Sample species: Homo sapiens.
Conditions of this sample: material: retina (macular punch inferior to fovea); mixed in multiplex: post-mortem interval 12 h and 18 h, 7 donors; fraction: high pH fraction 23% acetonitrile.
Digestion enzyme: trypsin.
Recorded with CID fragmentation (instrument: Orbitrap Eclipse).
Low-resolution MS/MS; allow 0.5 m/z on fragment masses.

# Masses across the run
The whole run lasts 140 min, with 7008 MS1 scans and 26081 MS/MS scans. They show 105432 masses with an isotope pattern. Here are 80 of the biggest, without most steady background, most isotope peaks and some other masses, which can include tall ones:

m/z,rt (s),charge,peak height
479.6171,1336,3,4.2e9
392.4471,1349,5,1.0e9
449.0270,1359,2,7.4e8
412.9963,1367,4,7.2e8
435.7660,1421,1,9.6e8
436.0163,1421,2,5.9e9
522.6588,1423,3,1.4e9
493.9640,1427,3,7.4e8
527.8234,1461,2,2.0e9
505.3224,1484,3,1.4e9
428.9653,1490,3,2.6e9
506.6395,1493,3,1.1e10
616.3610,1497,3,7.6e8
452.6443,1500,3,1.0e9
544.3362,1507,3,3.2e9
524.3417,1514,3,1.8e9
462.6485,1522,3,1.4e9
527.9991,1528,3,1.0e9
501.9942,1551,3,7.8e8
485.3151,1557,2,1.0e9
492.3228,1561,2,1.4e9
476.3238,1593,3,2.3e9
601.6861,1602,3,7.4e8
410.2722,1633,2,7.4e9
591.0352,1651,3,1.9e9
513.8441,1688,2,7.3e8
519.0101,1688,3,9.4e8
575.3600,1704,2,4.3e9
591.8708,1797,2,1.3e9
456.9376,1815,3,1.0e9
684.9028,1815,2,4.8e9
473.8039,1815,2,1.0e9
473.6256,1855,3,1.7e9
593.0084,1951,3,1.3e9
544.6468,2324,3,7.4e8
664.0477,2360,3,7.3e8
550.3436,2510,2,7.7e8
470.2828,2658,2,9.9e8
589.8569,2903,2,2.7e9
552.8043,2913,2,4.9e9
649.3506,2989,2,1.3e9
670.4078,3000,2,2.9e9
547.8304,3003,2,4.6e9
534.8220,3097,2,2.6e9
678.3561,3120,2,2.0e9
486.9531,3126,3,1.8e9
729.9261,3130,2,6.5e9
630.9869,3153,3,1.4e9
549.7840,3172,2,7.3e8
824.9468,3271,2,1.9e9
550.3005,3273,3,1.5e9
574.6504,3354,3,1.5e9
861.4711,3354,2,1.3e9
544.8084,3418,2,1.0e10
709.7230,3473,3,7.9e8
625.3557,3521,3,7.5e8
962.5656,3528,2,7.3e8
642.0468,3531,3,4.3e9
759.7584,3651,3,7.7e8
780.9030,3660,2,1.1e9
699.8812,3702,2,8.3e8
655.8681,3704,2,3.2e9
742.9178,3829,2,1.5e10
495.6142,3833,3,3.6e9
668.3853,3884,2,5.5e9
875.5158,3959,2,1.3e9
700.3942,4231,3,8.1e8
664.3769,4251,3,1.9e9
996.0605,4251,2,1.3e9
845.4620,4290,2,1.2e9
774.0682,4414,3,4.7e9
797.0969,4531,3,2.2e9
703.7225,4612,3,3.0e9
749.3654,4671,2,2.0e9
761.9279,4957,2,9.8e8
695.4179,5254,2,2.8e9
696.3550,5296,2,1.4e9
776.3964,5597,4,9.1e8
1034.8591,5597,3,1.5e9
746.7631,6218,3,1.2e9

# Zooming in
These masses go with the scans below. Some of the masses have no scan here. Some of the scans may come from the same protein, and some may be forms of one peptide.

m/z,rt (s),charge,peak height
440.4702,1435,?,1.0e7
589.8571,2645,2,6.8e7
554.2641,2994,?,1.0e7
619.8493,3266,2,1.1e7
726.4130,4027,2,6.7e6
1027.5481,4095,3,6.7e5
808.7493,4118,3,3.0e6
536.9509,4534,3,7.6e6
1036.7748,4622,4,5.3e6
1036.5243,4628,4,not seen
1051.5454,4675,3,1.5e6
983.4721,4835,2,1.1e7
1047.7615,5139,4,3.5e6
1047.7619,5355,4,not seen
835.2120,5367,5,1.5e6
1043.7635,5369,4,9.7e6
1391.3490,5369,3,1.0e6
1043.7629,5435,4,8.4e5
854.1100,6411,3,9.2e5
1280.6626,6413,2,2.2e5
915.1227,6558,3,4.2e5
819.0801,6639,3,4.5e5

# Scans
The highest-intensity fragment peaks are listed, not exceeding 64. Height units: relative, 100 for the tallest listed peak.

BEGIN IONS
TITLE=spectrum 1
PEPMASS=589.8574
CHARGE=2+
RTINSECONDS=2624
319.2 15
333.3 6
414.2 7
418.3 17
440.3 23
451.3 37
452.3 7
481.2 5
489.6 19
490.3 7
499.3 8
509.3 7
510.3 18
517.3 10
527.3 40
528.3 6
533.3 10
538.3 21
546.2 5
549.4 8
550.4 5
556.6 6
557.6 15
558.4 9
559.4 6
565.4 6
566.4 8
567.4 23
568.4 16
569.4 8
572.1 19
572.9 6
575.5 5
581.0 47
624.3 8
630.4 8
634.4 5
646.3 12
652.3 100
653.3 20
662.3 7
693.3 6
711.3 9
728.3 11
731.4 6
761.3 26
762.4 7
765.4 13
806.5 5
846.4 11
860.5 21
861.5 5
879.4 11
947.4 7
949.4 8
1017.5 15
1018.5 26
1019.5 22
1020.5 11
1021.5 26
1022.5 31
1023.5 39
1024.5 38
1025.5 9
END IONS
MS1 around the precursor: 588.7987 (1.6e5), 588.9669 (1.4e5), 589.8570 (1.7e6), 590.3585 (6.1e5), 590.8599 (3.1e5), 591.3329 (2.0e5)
Best candidate: (+304.21)-IVITDTGR [very likely, 90%]
Marked peaks: {"y3": 333.3, "b1": 418.3, "b2-H2O": 499.3, "b2": 517.3, "y5": 549.4, "parent-H2O^2": 581.0, "b3": 630.4, "y6": 662.3, "b4": 731.4, "y7": 761.3, "y7 M+1": 762.4, "b5": 846.4, "b6": 947.4}

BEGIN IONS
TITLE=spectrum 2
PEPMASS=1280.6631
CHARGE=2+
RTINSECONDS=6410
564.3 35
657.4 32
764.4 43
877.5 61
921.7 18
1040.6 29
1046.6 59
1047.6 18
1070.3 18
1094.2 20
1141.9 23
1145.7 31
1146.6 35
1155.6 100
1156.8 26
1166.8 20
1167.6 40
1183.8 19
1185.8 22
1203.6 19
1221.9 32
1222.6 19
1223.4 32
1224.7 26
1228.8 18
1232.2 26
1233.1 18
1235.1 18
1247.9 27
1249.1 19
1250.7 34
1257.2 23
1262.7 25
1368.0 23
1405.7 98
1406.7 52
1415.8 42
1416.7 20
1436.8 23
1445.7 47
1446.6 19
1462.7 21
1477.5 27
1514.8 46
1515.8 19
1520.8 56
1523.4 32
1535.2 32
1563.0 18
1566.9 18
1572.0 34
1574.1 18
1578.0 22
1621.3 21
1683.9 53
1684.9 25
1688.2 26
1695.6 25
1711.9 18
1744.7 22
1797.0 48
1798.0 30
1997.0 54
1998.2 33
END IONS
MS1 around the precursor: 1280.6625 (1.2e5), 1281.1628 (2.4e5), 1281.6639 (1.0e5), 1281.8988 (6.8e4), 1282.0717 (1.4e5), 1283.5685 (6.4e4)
Best candidate: (+304.21)-SGDTVLYDMEVGSALLTLESR [very likely, 90%]
Marked peaks: {"b3": 564.3, "b5": 764.4, "b6": 877.5, "b7": 1040.6, "y10": 1046.6, "y10 M+1": 1047.6, "y11": 1145.7, "b8": 1155.6, "y13": 1405.7, "y13 M+1": 1406.7, "b10": 1415.8, "b10 M+1": 1416.7, "b11": 1514.8, "b11 M+1": 1515.8, "y14": 1520.8, "y15": 1683.9, "y15 M+1": 1684.9, "b14-H2O": 1711.9, "y16": 1797.0, "y16 M+1": 1798.0, "y18": 1997.0, "y18 M+1": 1998.2}

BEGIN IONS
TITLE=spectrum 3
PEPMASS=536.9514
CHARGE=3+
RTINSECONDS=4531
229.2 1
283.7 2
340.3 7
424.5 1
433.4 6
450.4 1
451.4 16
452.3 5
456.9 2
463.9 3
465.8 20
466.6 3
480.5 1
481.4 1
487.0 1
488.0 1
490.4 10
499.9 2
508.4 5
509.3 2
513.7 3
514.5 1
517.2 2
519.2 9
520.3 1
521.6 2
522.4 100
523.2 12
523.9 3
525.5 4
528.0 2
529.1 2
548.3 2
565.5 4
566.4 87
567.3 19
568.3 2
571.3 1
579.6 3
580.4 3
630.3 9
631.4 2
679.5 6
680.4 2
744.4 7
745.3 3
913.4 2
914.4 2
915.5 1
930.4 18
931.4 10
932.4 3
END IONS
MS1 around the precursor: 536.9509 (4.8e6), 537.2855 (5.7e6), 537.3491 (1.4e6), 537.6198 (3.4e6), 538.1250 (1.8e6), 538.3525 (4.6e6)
Best candidate: C(+57.02)NEIINWLDK(+304.21) [near certain, 99%]
Marked peaks: {"y3^2": 340.3, "y1": 451.4, "y1 M+1": 452.3, "b7^2": 465.8, "y5^2": 490.4, "b4": 517.2, "b8^2": 522.4, "y2-H2O": 548.3, "y2": 566.4, "y2 M+1": 567.3, "b5": 630.3, "b5 M+1": 631.4, "y3": 679.5, "y3 M+1": 680.4, "b6": 744.4, "b6 M+1": 745.3, "b7": 930.4, "b7 M+1": 931.4}

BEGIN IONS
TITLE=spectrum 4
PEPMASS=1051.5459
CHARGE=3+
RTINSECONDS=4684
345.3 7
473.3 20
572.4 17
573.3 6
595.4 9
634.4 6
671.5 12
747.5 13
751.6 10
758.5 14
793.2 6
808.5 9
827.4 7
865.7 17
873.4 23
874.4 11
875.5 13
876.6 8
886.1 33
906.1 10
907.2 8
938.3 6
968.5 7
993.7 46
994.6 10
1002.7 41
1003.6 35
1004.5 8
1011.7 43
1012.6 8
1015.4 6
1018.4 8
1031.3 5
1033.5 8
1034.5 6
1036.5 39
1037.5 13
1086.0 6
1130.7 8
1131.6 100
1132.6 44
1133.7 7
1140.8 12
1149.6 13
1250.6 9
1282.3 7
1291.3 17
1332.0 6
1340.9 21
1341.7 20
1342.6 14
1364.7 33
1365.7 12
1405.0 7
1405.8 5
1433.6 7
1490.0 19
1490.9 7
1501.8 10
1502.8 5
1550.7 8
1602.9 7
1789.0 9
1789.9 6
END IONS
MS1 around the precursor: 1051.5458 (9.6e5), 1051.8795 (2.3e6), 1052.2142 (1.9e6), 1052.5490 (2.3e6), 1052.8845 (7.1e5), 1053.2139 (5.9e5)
Best candidate: (+304.21)-VTELQQQPLC(+57.02)TSVNTIYDN(+0.98)AVQGLR [very likely, 95%]
Marked peaks: {"y3": 345.3, "y4": 473.3, "y5": 572.4, "y5 M+1": 573.3, "b3": 634.4, "b9^2": 671.5, "b4": 747.5, "b10^2": 751.6, "y7": 758.5, "y8": 873.4, "y8 M+1": 874.4, "b5": 875.5, "b5 M+1": 876.6, "b13-H2O^2": 886.1, "b15-H2O^2": 993.7, "b15^2": 1002.7, "y18^2": 1011.7, "y9": 1036.5, "y9 M+1": 1037.5, "y20-H2O^2": 1130.7, "b7": 1131.6, "b7 M+1": 1132.6, "b17^2": 1140.8, "y10": 1149.6, "y11": 1250.6, "b20-H2O^2": 1282.3, "b20^2": 1291.3, "b21^2": 1340.9, "y12": 1364.7, "y12 M+1": 1365.7, "b24^2": 1490.0, "b10": 1501.8, "b10 M+1": 1502.8, "y14": 1550.7, "b11": 1602.9, "b13": 1789.0, "b13 M+1": 1789.9}

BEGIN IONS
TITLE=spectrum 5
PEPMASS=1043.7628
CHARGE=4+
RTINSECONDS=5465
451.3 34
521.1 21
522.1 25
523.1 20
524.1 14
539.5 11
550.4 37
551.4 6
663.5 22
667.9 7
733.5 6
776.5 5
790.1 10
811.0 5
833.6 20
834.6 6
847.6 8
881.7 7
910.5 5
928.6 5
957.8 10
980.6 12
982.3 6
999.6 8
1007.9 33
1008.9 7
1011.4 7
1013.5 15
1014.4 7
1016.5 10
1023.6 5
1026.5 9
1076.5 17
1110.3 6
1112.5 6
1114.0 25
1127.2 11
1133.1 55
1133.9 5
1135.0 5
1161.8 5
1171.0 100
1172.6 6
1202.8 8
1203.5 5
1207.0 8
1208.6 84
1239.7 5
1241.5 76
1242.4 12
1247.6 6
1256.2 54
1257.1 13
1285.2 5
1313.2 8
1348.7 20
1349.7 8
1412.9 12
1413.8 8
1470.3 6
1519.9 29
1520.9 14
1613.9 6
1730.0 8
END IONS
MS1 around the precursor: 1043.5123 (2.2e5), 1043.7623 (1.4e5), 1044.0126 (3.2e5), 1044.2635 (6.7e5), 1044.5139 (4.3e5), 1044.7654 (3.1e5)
Best candidate: (+304.21)-GTGC(+57.02)EPEEAVMIGDDC(+57.02)RDDVGGAQDVGMLGILVK(+304.21) [very likely, 90%]
Marked peaks: {"y1": 451.3, "y7^2": 539.5, "y2": 550.4, "y2 M+1": 551.4, "y3": 663.5, "b10^2": 667.9, "y4": 776.5, "b12^2": 790.1, "y5": 833.6, "y5 M+1": 834.6, "y6-H2O": 928.6, "b16^2": 1013.5, "y20-H2O^2": 1202.8, "b19^2": 1207.0, "b20^2": 1256.2, "b22^2": 1313.2, "b23^2": 1348.7, "b24^2": 1412.9, "b25^2": 1470.3, "b26^2": 1519.9, "b28^2": 1613.9}

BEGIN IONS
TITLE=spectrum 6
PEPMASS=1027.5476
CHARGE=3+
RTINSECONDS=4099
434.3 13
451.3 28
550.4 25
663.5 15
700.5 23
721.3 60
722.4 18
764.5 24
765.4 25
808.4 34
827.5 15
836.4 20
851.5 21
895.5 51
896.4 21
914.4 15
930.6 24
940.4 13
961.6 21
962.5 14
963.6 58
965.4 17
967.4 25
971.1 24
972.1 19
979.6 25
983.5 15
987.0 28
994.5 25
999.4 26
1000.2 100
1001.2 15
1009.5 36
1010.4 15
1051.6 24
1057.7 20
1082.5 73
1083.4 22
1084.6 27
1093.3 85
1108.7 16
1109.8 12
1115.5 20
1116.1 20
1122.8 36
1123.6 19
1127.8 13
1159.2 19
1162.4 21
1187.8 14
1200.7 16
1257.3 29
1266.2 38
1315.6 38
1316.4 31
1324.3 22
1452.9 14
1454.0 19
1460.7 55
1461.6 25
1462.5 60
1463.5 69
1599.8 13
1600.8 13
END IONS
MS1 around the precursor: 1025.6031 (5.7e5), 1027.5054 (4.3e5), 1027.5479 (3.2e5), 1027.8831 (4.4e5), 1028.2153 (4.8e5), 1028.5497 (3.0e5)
Best candidate: (+304.21)-ESWEMN(+0.98)SEEK(+304.21)LEQSTIVK(+304.21) [near certain, 99%]
Marked peaks: {"b1": 434.3, "y1": 451.3, "y2": 550.4, "y3": 663.5, "y4": 764.5, "y9^2": 827.5, "b4": 836.4, "y5": 851.5, "b10^2": 930.6, "y6-H2O": 961.6, "y6-H2O M+1": 962.5, "b5": 967.4, "y6": 979.6, "b11^2": 987.0, "y12^2": 1000.2, "b12^2": 1051.6, "y13^2": 1057.7, "b6": 1082.5, "b6 M+1": 1083.4, "y7": 1108.7, "y7 M+1": 1109.8, "b13^2": 1115.5, "y14^2": 1122.8, "b14^2": 1159.2, "y15^2": 1187.8, "b15-H2O^2": 1200.7, "b16-H2O^2": 1257.3, "b16^2": 1266.2, "b17^2": 1315.6, "y17^2": 1324.3}

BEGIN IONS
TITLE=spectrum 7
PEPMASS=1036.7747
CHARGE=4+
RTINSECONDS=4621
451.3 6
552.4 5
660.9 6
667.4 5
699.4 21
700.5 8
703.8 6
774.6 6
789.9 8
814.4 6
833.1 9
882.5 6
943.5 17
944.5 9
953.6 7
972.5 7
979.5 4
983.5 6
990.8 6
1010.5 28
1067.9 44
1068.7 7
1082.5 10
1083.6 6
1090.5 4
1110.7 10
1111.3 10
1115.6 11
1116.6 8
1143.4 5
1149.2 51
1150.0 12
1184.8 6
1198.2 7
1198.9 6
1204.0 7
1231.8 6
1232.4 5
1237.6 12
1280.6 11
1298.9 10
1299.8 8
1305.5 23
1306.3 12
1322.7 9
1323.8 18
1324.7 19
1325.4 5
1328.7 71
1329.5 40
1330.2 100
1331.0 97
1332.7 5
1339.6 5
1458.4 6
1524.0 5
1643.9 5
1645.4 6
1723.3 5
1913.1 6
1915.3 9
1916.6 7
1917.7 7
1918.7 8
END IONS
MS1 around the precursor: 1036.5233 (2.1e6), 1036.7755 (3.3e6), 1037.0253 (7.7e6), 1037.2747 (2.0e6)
Best candidate: (+304.21)-ETFSLAEFC(+57.02)EEEEEEK(+304.21)K(+304.21)GDEDFTK(+304.21) picked at isotope +1 [near certain, 99%]
Marked peaks: {"y1": 451.3, "y2": 552.4, "y3": 699.4, "y3 M+1": 700.5, "y8^2": 774.6, "y12^3": 789.9, "y4": 814.4, "y13^3": 833.1, "b5": 882.5, "y5": 943.5, "y5 M+1": 944.5, "y16^3": 972.5, "y9^2": 990.8, "b17^3": 1010.5, "b19^3": 1067.9, "b7 or b15^2": 1082.5, "b20^3 or y11-H2O^2": 1110.7, "y7": 1115.6, "y7 M+1": 1116.6, "b21^3": 1149.2, "y23^3": 1237.6, "b16^2": 1298.9}

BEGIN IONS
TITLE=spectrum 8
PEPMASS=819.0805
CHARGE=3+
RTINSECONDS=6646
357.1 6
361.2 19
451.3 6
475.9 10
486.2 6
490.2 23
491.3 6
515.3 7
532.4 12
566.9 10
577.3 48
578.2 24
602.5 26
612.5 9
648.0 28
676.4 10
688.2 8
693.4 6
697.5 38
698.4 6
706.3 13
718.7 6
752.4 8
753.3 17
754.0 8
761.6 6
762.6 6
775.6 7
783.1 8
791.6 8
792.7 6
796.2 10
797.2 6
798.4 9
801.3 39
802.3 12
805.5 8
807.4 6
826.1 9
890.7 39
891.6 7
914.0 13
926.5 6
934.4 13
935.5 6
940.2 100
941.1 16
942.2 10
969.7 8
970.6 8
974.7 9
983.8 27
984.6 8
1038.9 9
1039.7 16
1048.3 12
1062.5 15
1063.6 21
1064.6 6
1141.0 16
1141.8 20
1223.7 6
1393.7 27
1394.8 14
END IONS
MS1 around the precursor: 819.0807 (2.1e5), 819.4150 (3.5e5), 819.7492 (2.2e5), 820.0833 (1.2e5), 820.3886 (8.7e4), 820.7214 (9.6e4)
Best candidate: (+304.21)-FLQQELC(+57.02)AVQEEVSEWR [near certain, 99%]
Marked peaks: {"y2": 361.2, "b5^2": 475.9, "y3": 490.2, "y3 M+1": 491.3, "y4": 577.3, "y4 M+1": 578.2, "b7^2": 612.5, "b8^2": 648.0, "y5": 676.4, "b3": 693.4, "b9^2": 697.5, "b10-H2O^2": 752.4, "y12^2": 753.3, "b10^2": 761.6, "y6": 805.5, "b11^2": 826.1, "b12^2": 890.7, "y7": 934.4, "y7 M+1": 935.5, "b13^2": 940.2, "b14^2": 983.8, "b15^2": 1048.3, "y8": 1062.5, "b6": 1063.6, "b6 M+1": 1064.6, "b16^2": 1141.0, "b7": 1223.7, "b9": 1393.7, "b9 M+1": 1394.8}

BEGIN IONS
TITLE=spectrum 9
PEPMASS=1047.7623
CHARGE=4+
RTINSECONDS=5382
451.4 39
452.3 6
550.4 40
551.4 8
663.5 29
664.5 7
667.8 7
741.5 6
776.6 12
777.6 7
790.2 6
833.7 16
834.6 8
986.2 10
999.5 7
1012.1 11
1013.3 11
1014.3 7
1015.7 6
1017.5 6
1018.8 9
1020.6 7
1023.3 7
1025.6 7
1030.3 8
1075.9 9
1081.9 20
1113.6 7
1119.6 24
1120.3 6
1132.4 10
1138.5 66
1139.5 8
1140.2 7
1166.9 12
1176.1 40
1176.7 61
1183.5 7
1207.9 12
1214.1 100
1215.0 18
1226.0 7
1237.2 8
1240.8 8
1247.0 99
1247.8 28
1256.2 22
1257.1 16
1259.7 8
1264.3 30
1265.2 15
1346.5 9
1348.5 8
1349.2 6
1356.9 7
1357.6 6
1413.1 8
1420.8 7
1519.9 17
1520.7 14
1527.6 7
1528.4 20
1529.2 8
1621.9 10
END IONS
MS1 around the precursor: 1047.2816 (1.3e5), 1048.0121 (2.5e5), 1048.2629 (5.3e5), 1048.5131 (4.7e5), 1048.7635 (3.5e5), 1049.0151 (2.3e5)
Against scan 5, this peptide measures about 16.00 Da heavier. Shared peaks include that scan's y1, y2, y3, y4 and y5. Shifted by that mass, divided by the ion's charge: that scan's b20^2 to 1264.3, b23^2 to 1356.9, b24^2 to 1420.8, b26^2 to 1527.6, b28^2 to 1621.9.
Best candidate: (+304.21)-GTGC(+57.02)EPEEAVM(+15.99)IGDDC(+57.02)RDDVGGAQDVGMLGILVK(+304.21) [toss-up, 50%]; (+304.21)-GTGC(+57.02)EPEEAVMIGDDC(+57.02)RDDVGGAQDVGM(+15.99)LGILVK(+304.21) [toss-up, 40%]
The doubt is over which residue is modified.
Marked peaks (top candidate): {"y1": 451.4, "y1 M+1": 452.3, "y2": 550.4, "y2 M+1": 551.4, "y3": 663.5, "y3 M+1": 664.5, "y4": 776.6, "y4 M+1": 777.6, "y5": 833.7, "y5 M+1": 834.6, "b7-H2O": 1017.5, "b20^2": 1264.3, "b23^2": 1356.9, "b24^2": 1420.8, "b26^2": 1527.6, "b28^2": 1621.9}

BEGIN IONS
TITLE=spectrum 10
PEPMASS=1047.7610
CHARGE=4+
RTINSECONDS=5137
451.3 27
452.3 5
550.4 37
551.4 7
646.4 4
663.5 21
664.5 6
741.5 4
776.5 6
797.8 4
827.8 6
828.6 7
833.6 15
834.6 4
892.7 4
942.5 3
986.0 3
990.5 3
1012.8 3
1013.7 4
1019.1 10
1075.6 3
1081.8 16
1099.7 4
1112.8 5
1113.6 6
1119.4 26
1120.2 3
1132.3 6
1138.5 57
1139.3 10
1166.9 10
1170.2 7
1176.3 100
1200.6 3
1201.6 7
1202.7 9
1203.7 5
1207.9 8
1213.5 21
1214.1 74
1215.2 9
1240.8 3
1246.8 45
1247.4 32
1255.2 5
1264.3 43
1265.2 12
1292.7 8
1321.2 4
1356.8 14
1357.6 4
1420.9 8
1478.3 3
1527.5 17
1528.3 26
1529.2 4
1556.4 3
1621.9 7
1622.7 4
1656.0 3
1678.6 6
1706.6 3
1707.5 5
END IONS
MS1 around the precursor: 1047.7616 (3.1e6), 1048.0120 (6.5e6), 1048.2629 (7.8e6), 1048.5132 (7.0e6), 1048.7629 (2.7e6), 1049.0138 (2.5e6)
Against scan 5, this peptide measures about 15.99 Da heavier. Recurring here: that scan's y1, y2, y3, y4 and y5. Moved by the same mass, divided by the ion's charge: scan 5's b20^2 to 1264.3, b22^2 to 1321.2, b23^2 to 1356.8, b24^2 to 1420.9, b25^2 to 1478.3.
Best candidate: (+304.21)-GTGC(+57.02)EPEEAVM(+15.99)IGDDC(+57.02)RDDVGGAQDVGMLGILVK(+304.21) [near certain, 99%]
Marked peaks: {"y1": 451.3, "y1 M+1": 452.3, "y2": 550.4, "y2 M+1": 551.4, "y3-NH3": 646.4, "y3": 663.5, "y3 M+1": 664.5, "y4": 776.5, "y5": 833.6, "y5 M+1": 834.6, "b17^2": 1099.7, "y20-H2O^2": 1202.7, "b20^2": 1264.3, "b21^2": 1292.7, "b22^2": 1321.2, "b23^2": 1356.8, "b24^2": 1420.9, "b25^2": 1478.3, "b26^2": 1527.5, "b27^2": 1556.4, "b28^2": 1621.9}

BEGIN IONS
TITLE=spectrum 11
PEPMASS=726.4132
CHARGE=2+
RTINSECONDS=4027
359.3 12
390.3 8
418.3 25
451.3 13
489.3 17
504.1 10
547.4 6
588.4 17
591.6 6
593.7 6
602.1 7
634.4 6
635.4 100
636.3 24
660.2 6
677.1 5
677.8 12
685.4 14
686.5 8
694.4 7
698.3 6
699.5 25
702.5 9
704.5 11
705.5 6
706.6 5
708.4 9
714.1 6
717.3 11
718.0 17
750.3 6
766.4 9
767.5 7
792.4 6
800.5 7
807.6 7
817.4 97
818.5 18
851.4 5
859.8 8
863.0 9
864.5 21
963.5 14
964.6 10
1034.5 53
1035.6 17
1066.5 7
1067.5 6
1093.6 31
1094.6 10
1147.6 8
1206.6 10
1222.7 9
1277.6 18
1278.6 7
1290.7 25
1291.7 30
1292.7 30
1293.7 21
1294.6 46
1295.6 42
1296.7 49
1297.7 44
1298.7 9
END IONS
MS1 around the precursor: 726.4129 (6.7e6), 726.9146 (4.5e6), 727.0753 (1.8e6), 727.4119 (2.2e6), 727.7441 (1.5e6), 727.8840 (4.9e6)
Best candidate: (+304.21)-LAVNDFELAR [near certain, 99%]
Marked peaks: {"y3": 359.3, "a1": 390.3, "b1": 418.3, "b2": 489.3, "b3": 588.4, "y5": 635.4, "y5 M+1": 636.3, "b4-NH3": 685.4, "b4-NH3 M+1": 686.5, "b4": 702.5, "parent-H2O^2": 717.3, "y6": 750.3, "b5-NH3": 800.5, "b5": 817.4, "b5 M+1": 818.5, "y7": 864.5, "y8": 963.5, "y9": 1034.5, "y9 M+1": 1035.6, "b7": 1093.6, "b7 M+1": 1094.6, "b8": 1206.6, "b9": 1277.6, "b9 M+1": 1278.6}

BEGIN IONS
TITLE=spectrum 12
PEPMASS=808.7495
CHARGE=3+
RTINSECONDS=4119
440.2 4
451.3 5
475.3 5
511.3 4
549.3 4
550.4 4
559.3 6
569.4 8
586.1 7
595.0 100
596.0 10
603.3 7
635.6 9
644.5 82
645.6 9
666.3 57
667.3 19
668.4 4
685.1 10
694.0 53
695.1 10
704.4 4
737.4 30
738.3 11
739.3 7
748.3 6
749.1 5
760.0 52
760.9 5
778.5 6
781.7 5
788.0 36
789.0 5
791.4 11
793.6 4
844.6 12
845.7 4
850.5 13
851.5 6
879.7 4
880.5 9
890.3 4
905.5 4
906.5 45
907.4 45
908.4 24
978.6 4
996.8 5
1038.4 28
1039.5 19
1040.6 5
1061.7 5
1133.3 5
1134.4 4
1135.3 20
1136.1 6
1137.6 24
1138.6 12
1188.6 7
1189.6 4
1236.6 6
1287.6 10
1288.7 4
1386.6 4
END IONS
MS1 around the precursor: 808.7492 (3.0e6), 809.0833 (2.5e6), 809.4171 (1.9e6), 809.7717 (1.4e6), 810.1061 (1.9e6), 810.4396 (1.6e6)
Best candidate: (+304.21)-GIQTSDPNAVVMGLAPEHFH [near certain, 99%]
Marked peaks: {"y3": 440.2, "b2": 475.3, "y4 or y10^2": 569.4, "b9^2": 595.0, "b3": 603.3, "b10-H2O^2": 635.6, "b10^2": 644.5, "y5": 666.3, "y5 M+1": 667.3, "b11-H2O^2": 685.1, "b11^2": 694.0, "b4": 704.4, "y6": 737.4, "y6 M+1": 738.3, "y14^2": 760.0, "b13^2": 788.0, "b5": 791.4, "b14^2": 844.6, "y7": 850.5, "y7 M+1": 851.5, "b6": 906.5, "y8": 907.4, "y8 M+1": 908.4, "y9": 1038.4, "y9 M+1": 1039.5, "b18^2": 1061.7, "b19^2": 1135.3, "y10": 1137.6, "y10 M+1": 1138.6, "b9": 1188.6, "b9 M+1": 1189.6, "y11": 1236.6, "b10": 1287.6, "b10 M+1": 1288.7, "b11": 1386.6}

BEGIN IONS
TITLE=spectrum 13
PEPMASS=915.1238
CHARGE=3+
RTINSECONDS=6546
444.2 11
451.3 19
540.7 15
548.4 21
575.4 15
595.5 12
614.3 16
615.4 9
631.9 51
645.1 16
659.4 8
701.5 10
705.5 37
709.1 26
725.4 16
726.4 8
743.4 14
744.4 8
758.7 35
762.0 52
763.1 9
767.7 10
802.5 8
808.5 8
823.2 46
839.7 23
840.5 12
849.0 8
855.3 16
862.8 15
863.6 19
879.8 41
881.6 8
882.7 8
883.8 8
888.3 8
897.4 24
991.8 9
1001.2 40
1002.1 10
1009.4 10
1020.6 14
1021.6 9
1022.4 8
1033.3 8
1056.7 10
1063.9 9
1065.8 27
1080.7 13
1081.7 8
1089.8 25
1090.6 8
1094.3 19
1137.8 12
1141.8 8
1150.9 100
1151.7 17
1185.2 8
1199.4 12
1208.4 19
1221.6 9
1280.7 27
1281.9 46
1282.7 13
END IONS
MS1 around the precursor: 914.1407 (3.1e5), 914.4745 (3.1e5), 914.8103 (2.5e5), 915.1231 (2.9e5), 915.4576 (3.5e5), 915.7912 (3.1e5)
Best candidate: (+304.21)-TLSSSTQASIEIDSLYEGIDFY [very likely, 90%]
Marked peaks: {"y3": 444.2, "y5": 614.3, "b11^2": 705.5, "y6-H2O": 725.4, "y6-H2O M+1": 726.4, "y6": 743.4, "y6 M+1": 744.4, "b12^2": 762.0, "b6": 881.6, "b16^2": 1001.2, "b7": 1009.4, "b17-H2O^2": 1056.7, "b17^2": 1065.8, "b8": 1080.7, "b8 M+1": 1081.7, "b18^2": 1094.3, "b19-H2O^2": 1141.8, "b19^2": 1150.9, "b20^2": 1208.4, "y10": 1221.6, "b10": 1280.7, "b21^2": 1281.9}

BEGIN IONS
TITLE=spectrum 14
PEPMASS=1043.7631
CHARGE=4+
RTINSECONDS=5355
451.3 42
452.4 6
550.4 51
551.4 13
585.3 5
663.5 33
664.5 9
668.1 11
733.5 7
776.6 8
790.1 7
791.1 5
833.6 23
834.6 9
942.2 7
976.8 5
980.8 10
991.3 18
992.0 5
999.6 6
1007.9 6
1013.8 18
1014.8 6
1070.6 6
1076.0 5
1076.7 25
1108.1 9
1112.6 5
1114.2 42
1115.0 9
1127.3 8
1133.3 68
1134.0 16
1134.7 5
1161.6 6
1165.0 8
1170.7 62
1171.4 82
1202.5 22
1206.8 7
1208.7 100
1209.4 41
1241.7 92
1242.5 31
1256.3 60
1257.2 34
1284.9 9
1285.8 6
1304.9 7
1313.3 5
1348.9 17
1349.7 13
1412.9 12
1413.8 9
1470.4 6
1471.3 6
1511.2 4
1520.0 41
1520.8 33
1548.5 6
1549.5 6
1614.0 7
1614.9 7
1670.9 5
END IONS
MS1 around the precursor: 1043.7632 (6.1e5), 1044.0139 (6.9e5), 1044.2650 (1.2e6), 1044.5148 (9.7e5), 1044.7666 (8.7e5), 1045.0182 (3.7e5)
Same precursor as scan 5, but 2 min earlier. Shared peaks include that scan's b25^2, b26^2, b28^2, y1, y2, y3, y4 and y5.
Best candidate: (+304.21)-GTGC(+57.02)EPEEAVMIGDDC(+57.02)RDDVGGAQDVGMLGILVK(+304.21) [very likely, 90%]
Marked peaks: {"y1": 451.3, "y1 M+1": 452.4, "y2": 550.4, "y2 M+1": 551.4, "y3": 663.5, "y3 M+1": 664.5, "b10^2": 668.1, "y4": 776.6, "y5": 833.6, "y5 M+1": 834.6, "y30^3": 1165.0, "b19^2": 1206.8, "b20^2": 1256.3, "b21^2": 1284.9, "b22^2": 1313.3, "y10": 1348.9, "y10 M+1": 1349.7, "b24^2": 1412.9, "b25^2": 1470.4, "b26^2": 1520.0, "b27^2": 1548.5, "b28^2": 1614.0}

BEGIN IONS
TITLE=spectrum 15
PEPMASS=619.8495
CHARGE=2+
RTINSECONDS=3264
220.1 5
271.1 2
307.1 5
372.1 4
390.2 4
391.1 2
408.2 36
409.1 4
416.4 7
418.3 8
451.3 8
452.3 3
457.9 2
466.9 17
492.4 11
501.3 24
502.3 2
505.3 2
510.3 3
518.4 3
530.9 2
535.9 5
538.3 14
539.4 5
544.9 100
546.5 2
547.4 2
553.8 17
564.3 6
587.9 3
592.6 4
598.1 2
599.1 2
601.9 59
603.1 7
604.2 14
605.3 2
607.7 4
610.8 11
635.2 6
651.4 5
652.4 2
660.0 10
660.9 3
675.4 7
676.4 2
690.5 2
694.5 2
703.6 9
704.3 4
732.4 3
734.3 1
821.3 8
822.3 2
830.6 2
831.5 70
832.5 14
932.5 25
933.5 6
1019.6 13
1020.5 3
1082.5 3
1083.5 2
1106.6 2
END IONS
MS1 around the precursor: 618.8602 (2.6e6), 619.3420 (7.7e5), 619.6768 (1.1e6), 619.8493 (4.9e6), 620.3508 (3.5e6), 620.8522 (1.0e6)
Best candidate: (+304.21)-ISVAGVTSSN [near certain, 99%]
Marked peaks: {"y2": 220.1, "y3": 307.1, "y4": 408.2, "y4 M+1": 409.1, "b1": 418.3, "b2": 505.3, "y6": 564.3, "b3": 604.2, "b3 M+1": 605.3, "parent-H2O^2": 610.8, "y7": 635.2, "b4": 675.4, "b4 M+1": 676.4, "b5": 732.4, "y9": 821.3, "y9 M+1": 822.3, "b6": 831.5, "b6 M+1": 832.5, "b7": 932.5, "b7 M+1": 933.5, "b8": 1019.6, "b8 M+1": 1020.5, "b9": 1106.6}

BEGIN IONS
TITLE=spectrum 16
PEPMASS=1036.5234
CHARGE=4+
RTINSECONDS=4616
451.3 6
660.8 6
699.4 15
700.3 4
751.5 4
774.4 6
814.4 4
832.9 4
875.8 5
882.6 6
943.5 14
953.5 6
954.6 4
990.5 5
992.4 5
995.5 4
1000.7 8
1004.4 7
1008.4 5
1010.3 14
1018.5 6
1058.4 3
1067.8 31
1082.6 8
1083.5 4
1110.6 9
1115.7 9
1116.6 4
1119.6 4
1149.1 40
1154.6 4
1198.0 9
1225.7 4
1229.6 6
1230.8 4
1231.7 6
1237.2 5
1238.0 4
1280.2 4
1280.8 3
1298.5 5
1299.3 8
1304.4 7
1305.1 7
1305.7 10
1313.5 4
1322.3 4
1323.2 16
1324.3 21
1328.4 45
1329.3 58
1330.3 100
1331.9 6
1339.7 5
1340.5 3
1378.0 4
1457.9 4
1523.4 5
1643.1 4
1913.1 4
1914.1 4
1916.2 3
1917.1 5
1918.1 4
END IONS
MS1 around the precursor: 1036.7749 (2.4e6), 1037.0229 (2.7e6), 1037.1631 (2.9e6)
Best candidate: (+304.21)-ETFSLAEFC(+57.02)EEEEEEK(+304.21)K(+304.21)GDEDFTK(+304.21) [near certain, 99%]
Marked peaks: {"y1": 451.3, "y3": 699.4, "y3 M+1": 700.3, "y8^2": 774.4, "y4": 814.4, "b5": 882.6, "y5": 943.5, "b6": 953.5, "b6 M+1": 954.6, "y9^2": 990.5, "b17^3": 1010.3, "b19^3": 1067.8, "b7 or b15^2": 1082.6, "b20^3 or y11-H2O^2": 1110.6, "y7": 1115.7, "y7 M+1": 1116.6, "b21^3": 1149.1, "b8": 1229.6, "b8 M+1": 1230.8, "y14^2": 1313.5, "y15^2": 1378.0, "y16^2": 1457.9}

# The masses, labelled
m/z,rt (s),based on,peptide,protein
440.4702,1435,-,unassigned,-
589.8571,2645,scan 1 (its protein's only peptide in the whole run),(+304.21)-IVITDTGR,CNTNAP4 (rests on one peptide)
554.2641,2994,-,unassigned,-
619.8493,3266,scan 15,(+304.21)-ISVAGVTSSN,GOT2
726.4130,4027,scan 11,(+304.21)-LAVNDFELAR,FKBP4
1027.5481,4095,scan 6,(+304.21)-ESWEMN(+0.98)SEEK(+304.21)LEQSTIVK(+304.21),FKBP4
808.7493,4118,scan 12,(+304.21)-GIQTSDPNAVVMGLAPEHFH,HDHD2
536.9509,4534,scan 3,C(+57.02)NEIINWLDK(+304.21),HSPA8
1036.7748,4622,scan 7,(+304.21)-ETFSLAEFC(+57.02)EEEEEEK(+304.21)K(+304.21)GDEDFTK(+304.21) picked at isotope +1,FAM114A2
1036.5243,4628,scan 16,(+304.21)-ETFSLAEFC(+57.02)EEEEEEK(+304.21)K(+304.21)GDEDFTK(+304.21),FAM114A2
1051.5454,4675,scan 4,(+304.21)-VTELQQQPLC(+57.02)TSVNTIYDN(+0.98)AVQGLR,LRRC59
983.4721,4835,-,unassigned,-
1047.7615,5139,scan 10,(+304.21)-GTGC(+57.02)EPEEAVM(+15.99)IGDDC(+57.02)RDDVGGAQDVGMLGILVK(+304.21),HDHD2
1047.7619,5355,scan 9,(+304.21)-GTGC(+57.02)EPEEAVM(+15.99)IGDDC(+57.02)RDDVGGAQDVGMLGILVK(+304.21) (site uncertain),HDHD2
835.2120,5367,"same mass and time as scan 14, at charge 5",(+304.21)-GTGC(+57.02)EPEEAVMIGDDC(+57.02)RDDVGGAQDVGMLGILVK(+304.21),HDHD2
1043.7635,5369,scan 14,(+304.21)-GTGC(+57.02)EPEEAVMIGDDC(+57.02)RDDVGGAQDVGMLGILVK(+304.21),HDHD2
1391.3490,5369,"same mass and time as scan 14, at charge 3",(+304.21)-GTGC(+57.02)EPEEAVMIGDDC(+57.02)RDDVGGAQDVGMLGILVK(+304.21),HDHD2
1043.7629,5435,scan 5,(+304.21)-GTGC(+57.02)EPEEAVMIGDDC(+57.02)RDDVGGAQDVGMLGILVK(+304.21),HDHD2
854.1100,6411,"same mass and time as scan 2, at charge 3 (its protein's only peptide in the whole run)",(+304.21)-SGDTVLYDMEVGSALLTLESR,STRN4 (rests on one peptide)
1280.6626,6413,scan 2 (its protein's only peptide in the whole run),(+304.21)-SGDTVLYDMEVGSALLTLESR,STRN4 (rests on one peptide)
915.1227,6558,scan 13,(+304.21)-TLSSSTQASIEIDSLYEGIDFY,HSPA8
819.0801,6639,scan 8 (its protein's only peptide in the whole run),(+304.21)-FLQQELC(+57.02)AVQEEVSEWR,JMJD4 (rests on one peptide)

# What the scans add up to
- Scans 3 and 13: 2 peptides of Heat shock cognate 71 kDa protein (HSPA8, P11142). These scans cover residues 273-294 and 574-583 of its 646 residues.
- Scans 5, 9, 10, 12 and 14: 2 peptides of Haloacid dehalogenase-like hydrolase domain-containing protein 2 (HDHD2, Q9H0R4). These scans cover residues 104-123 and 191-224 of its 259 residues.
- Scans 6 and 11: 2 peptides of Peptidyl-prolyl cis-trans isomerase FKBP4 (FKBP4, Q02790). These scans cover residues 257-274 and 364-373 of its 459 residues.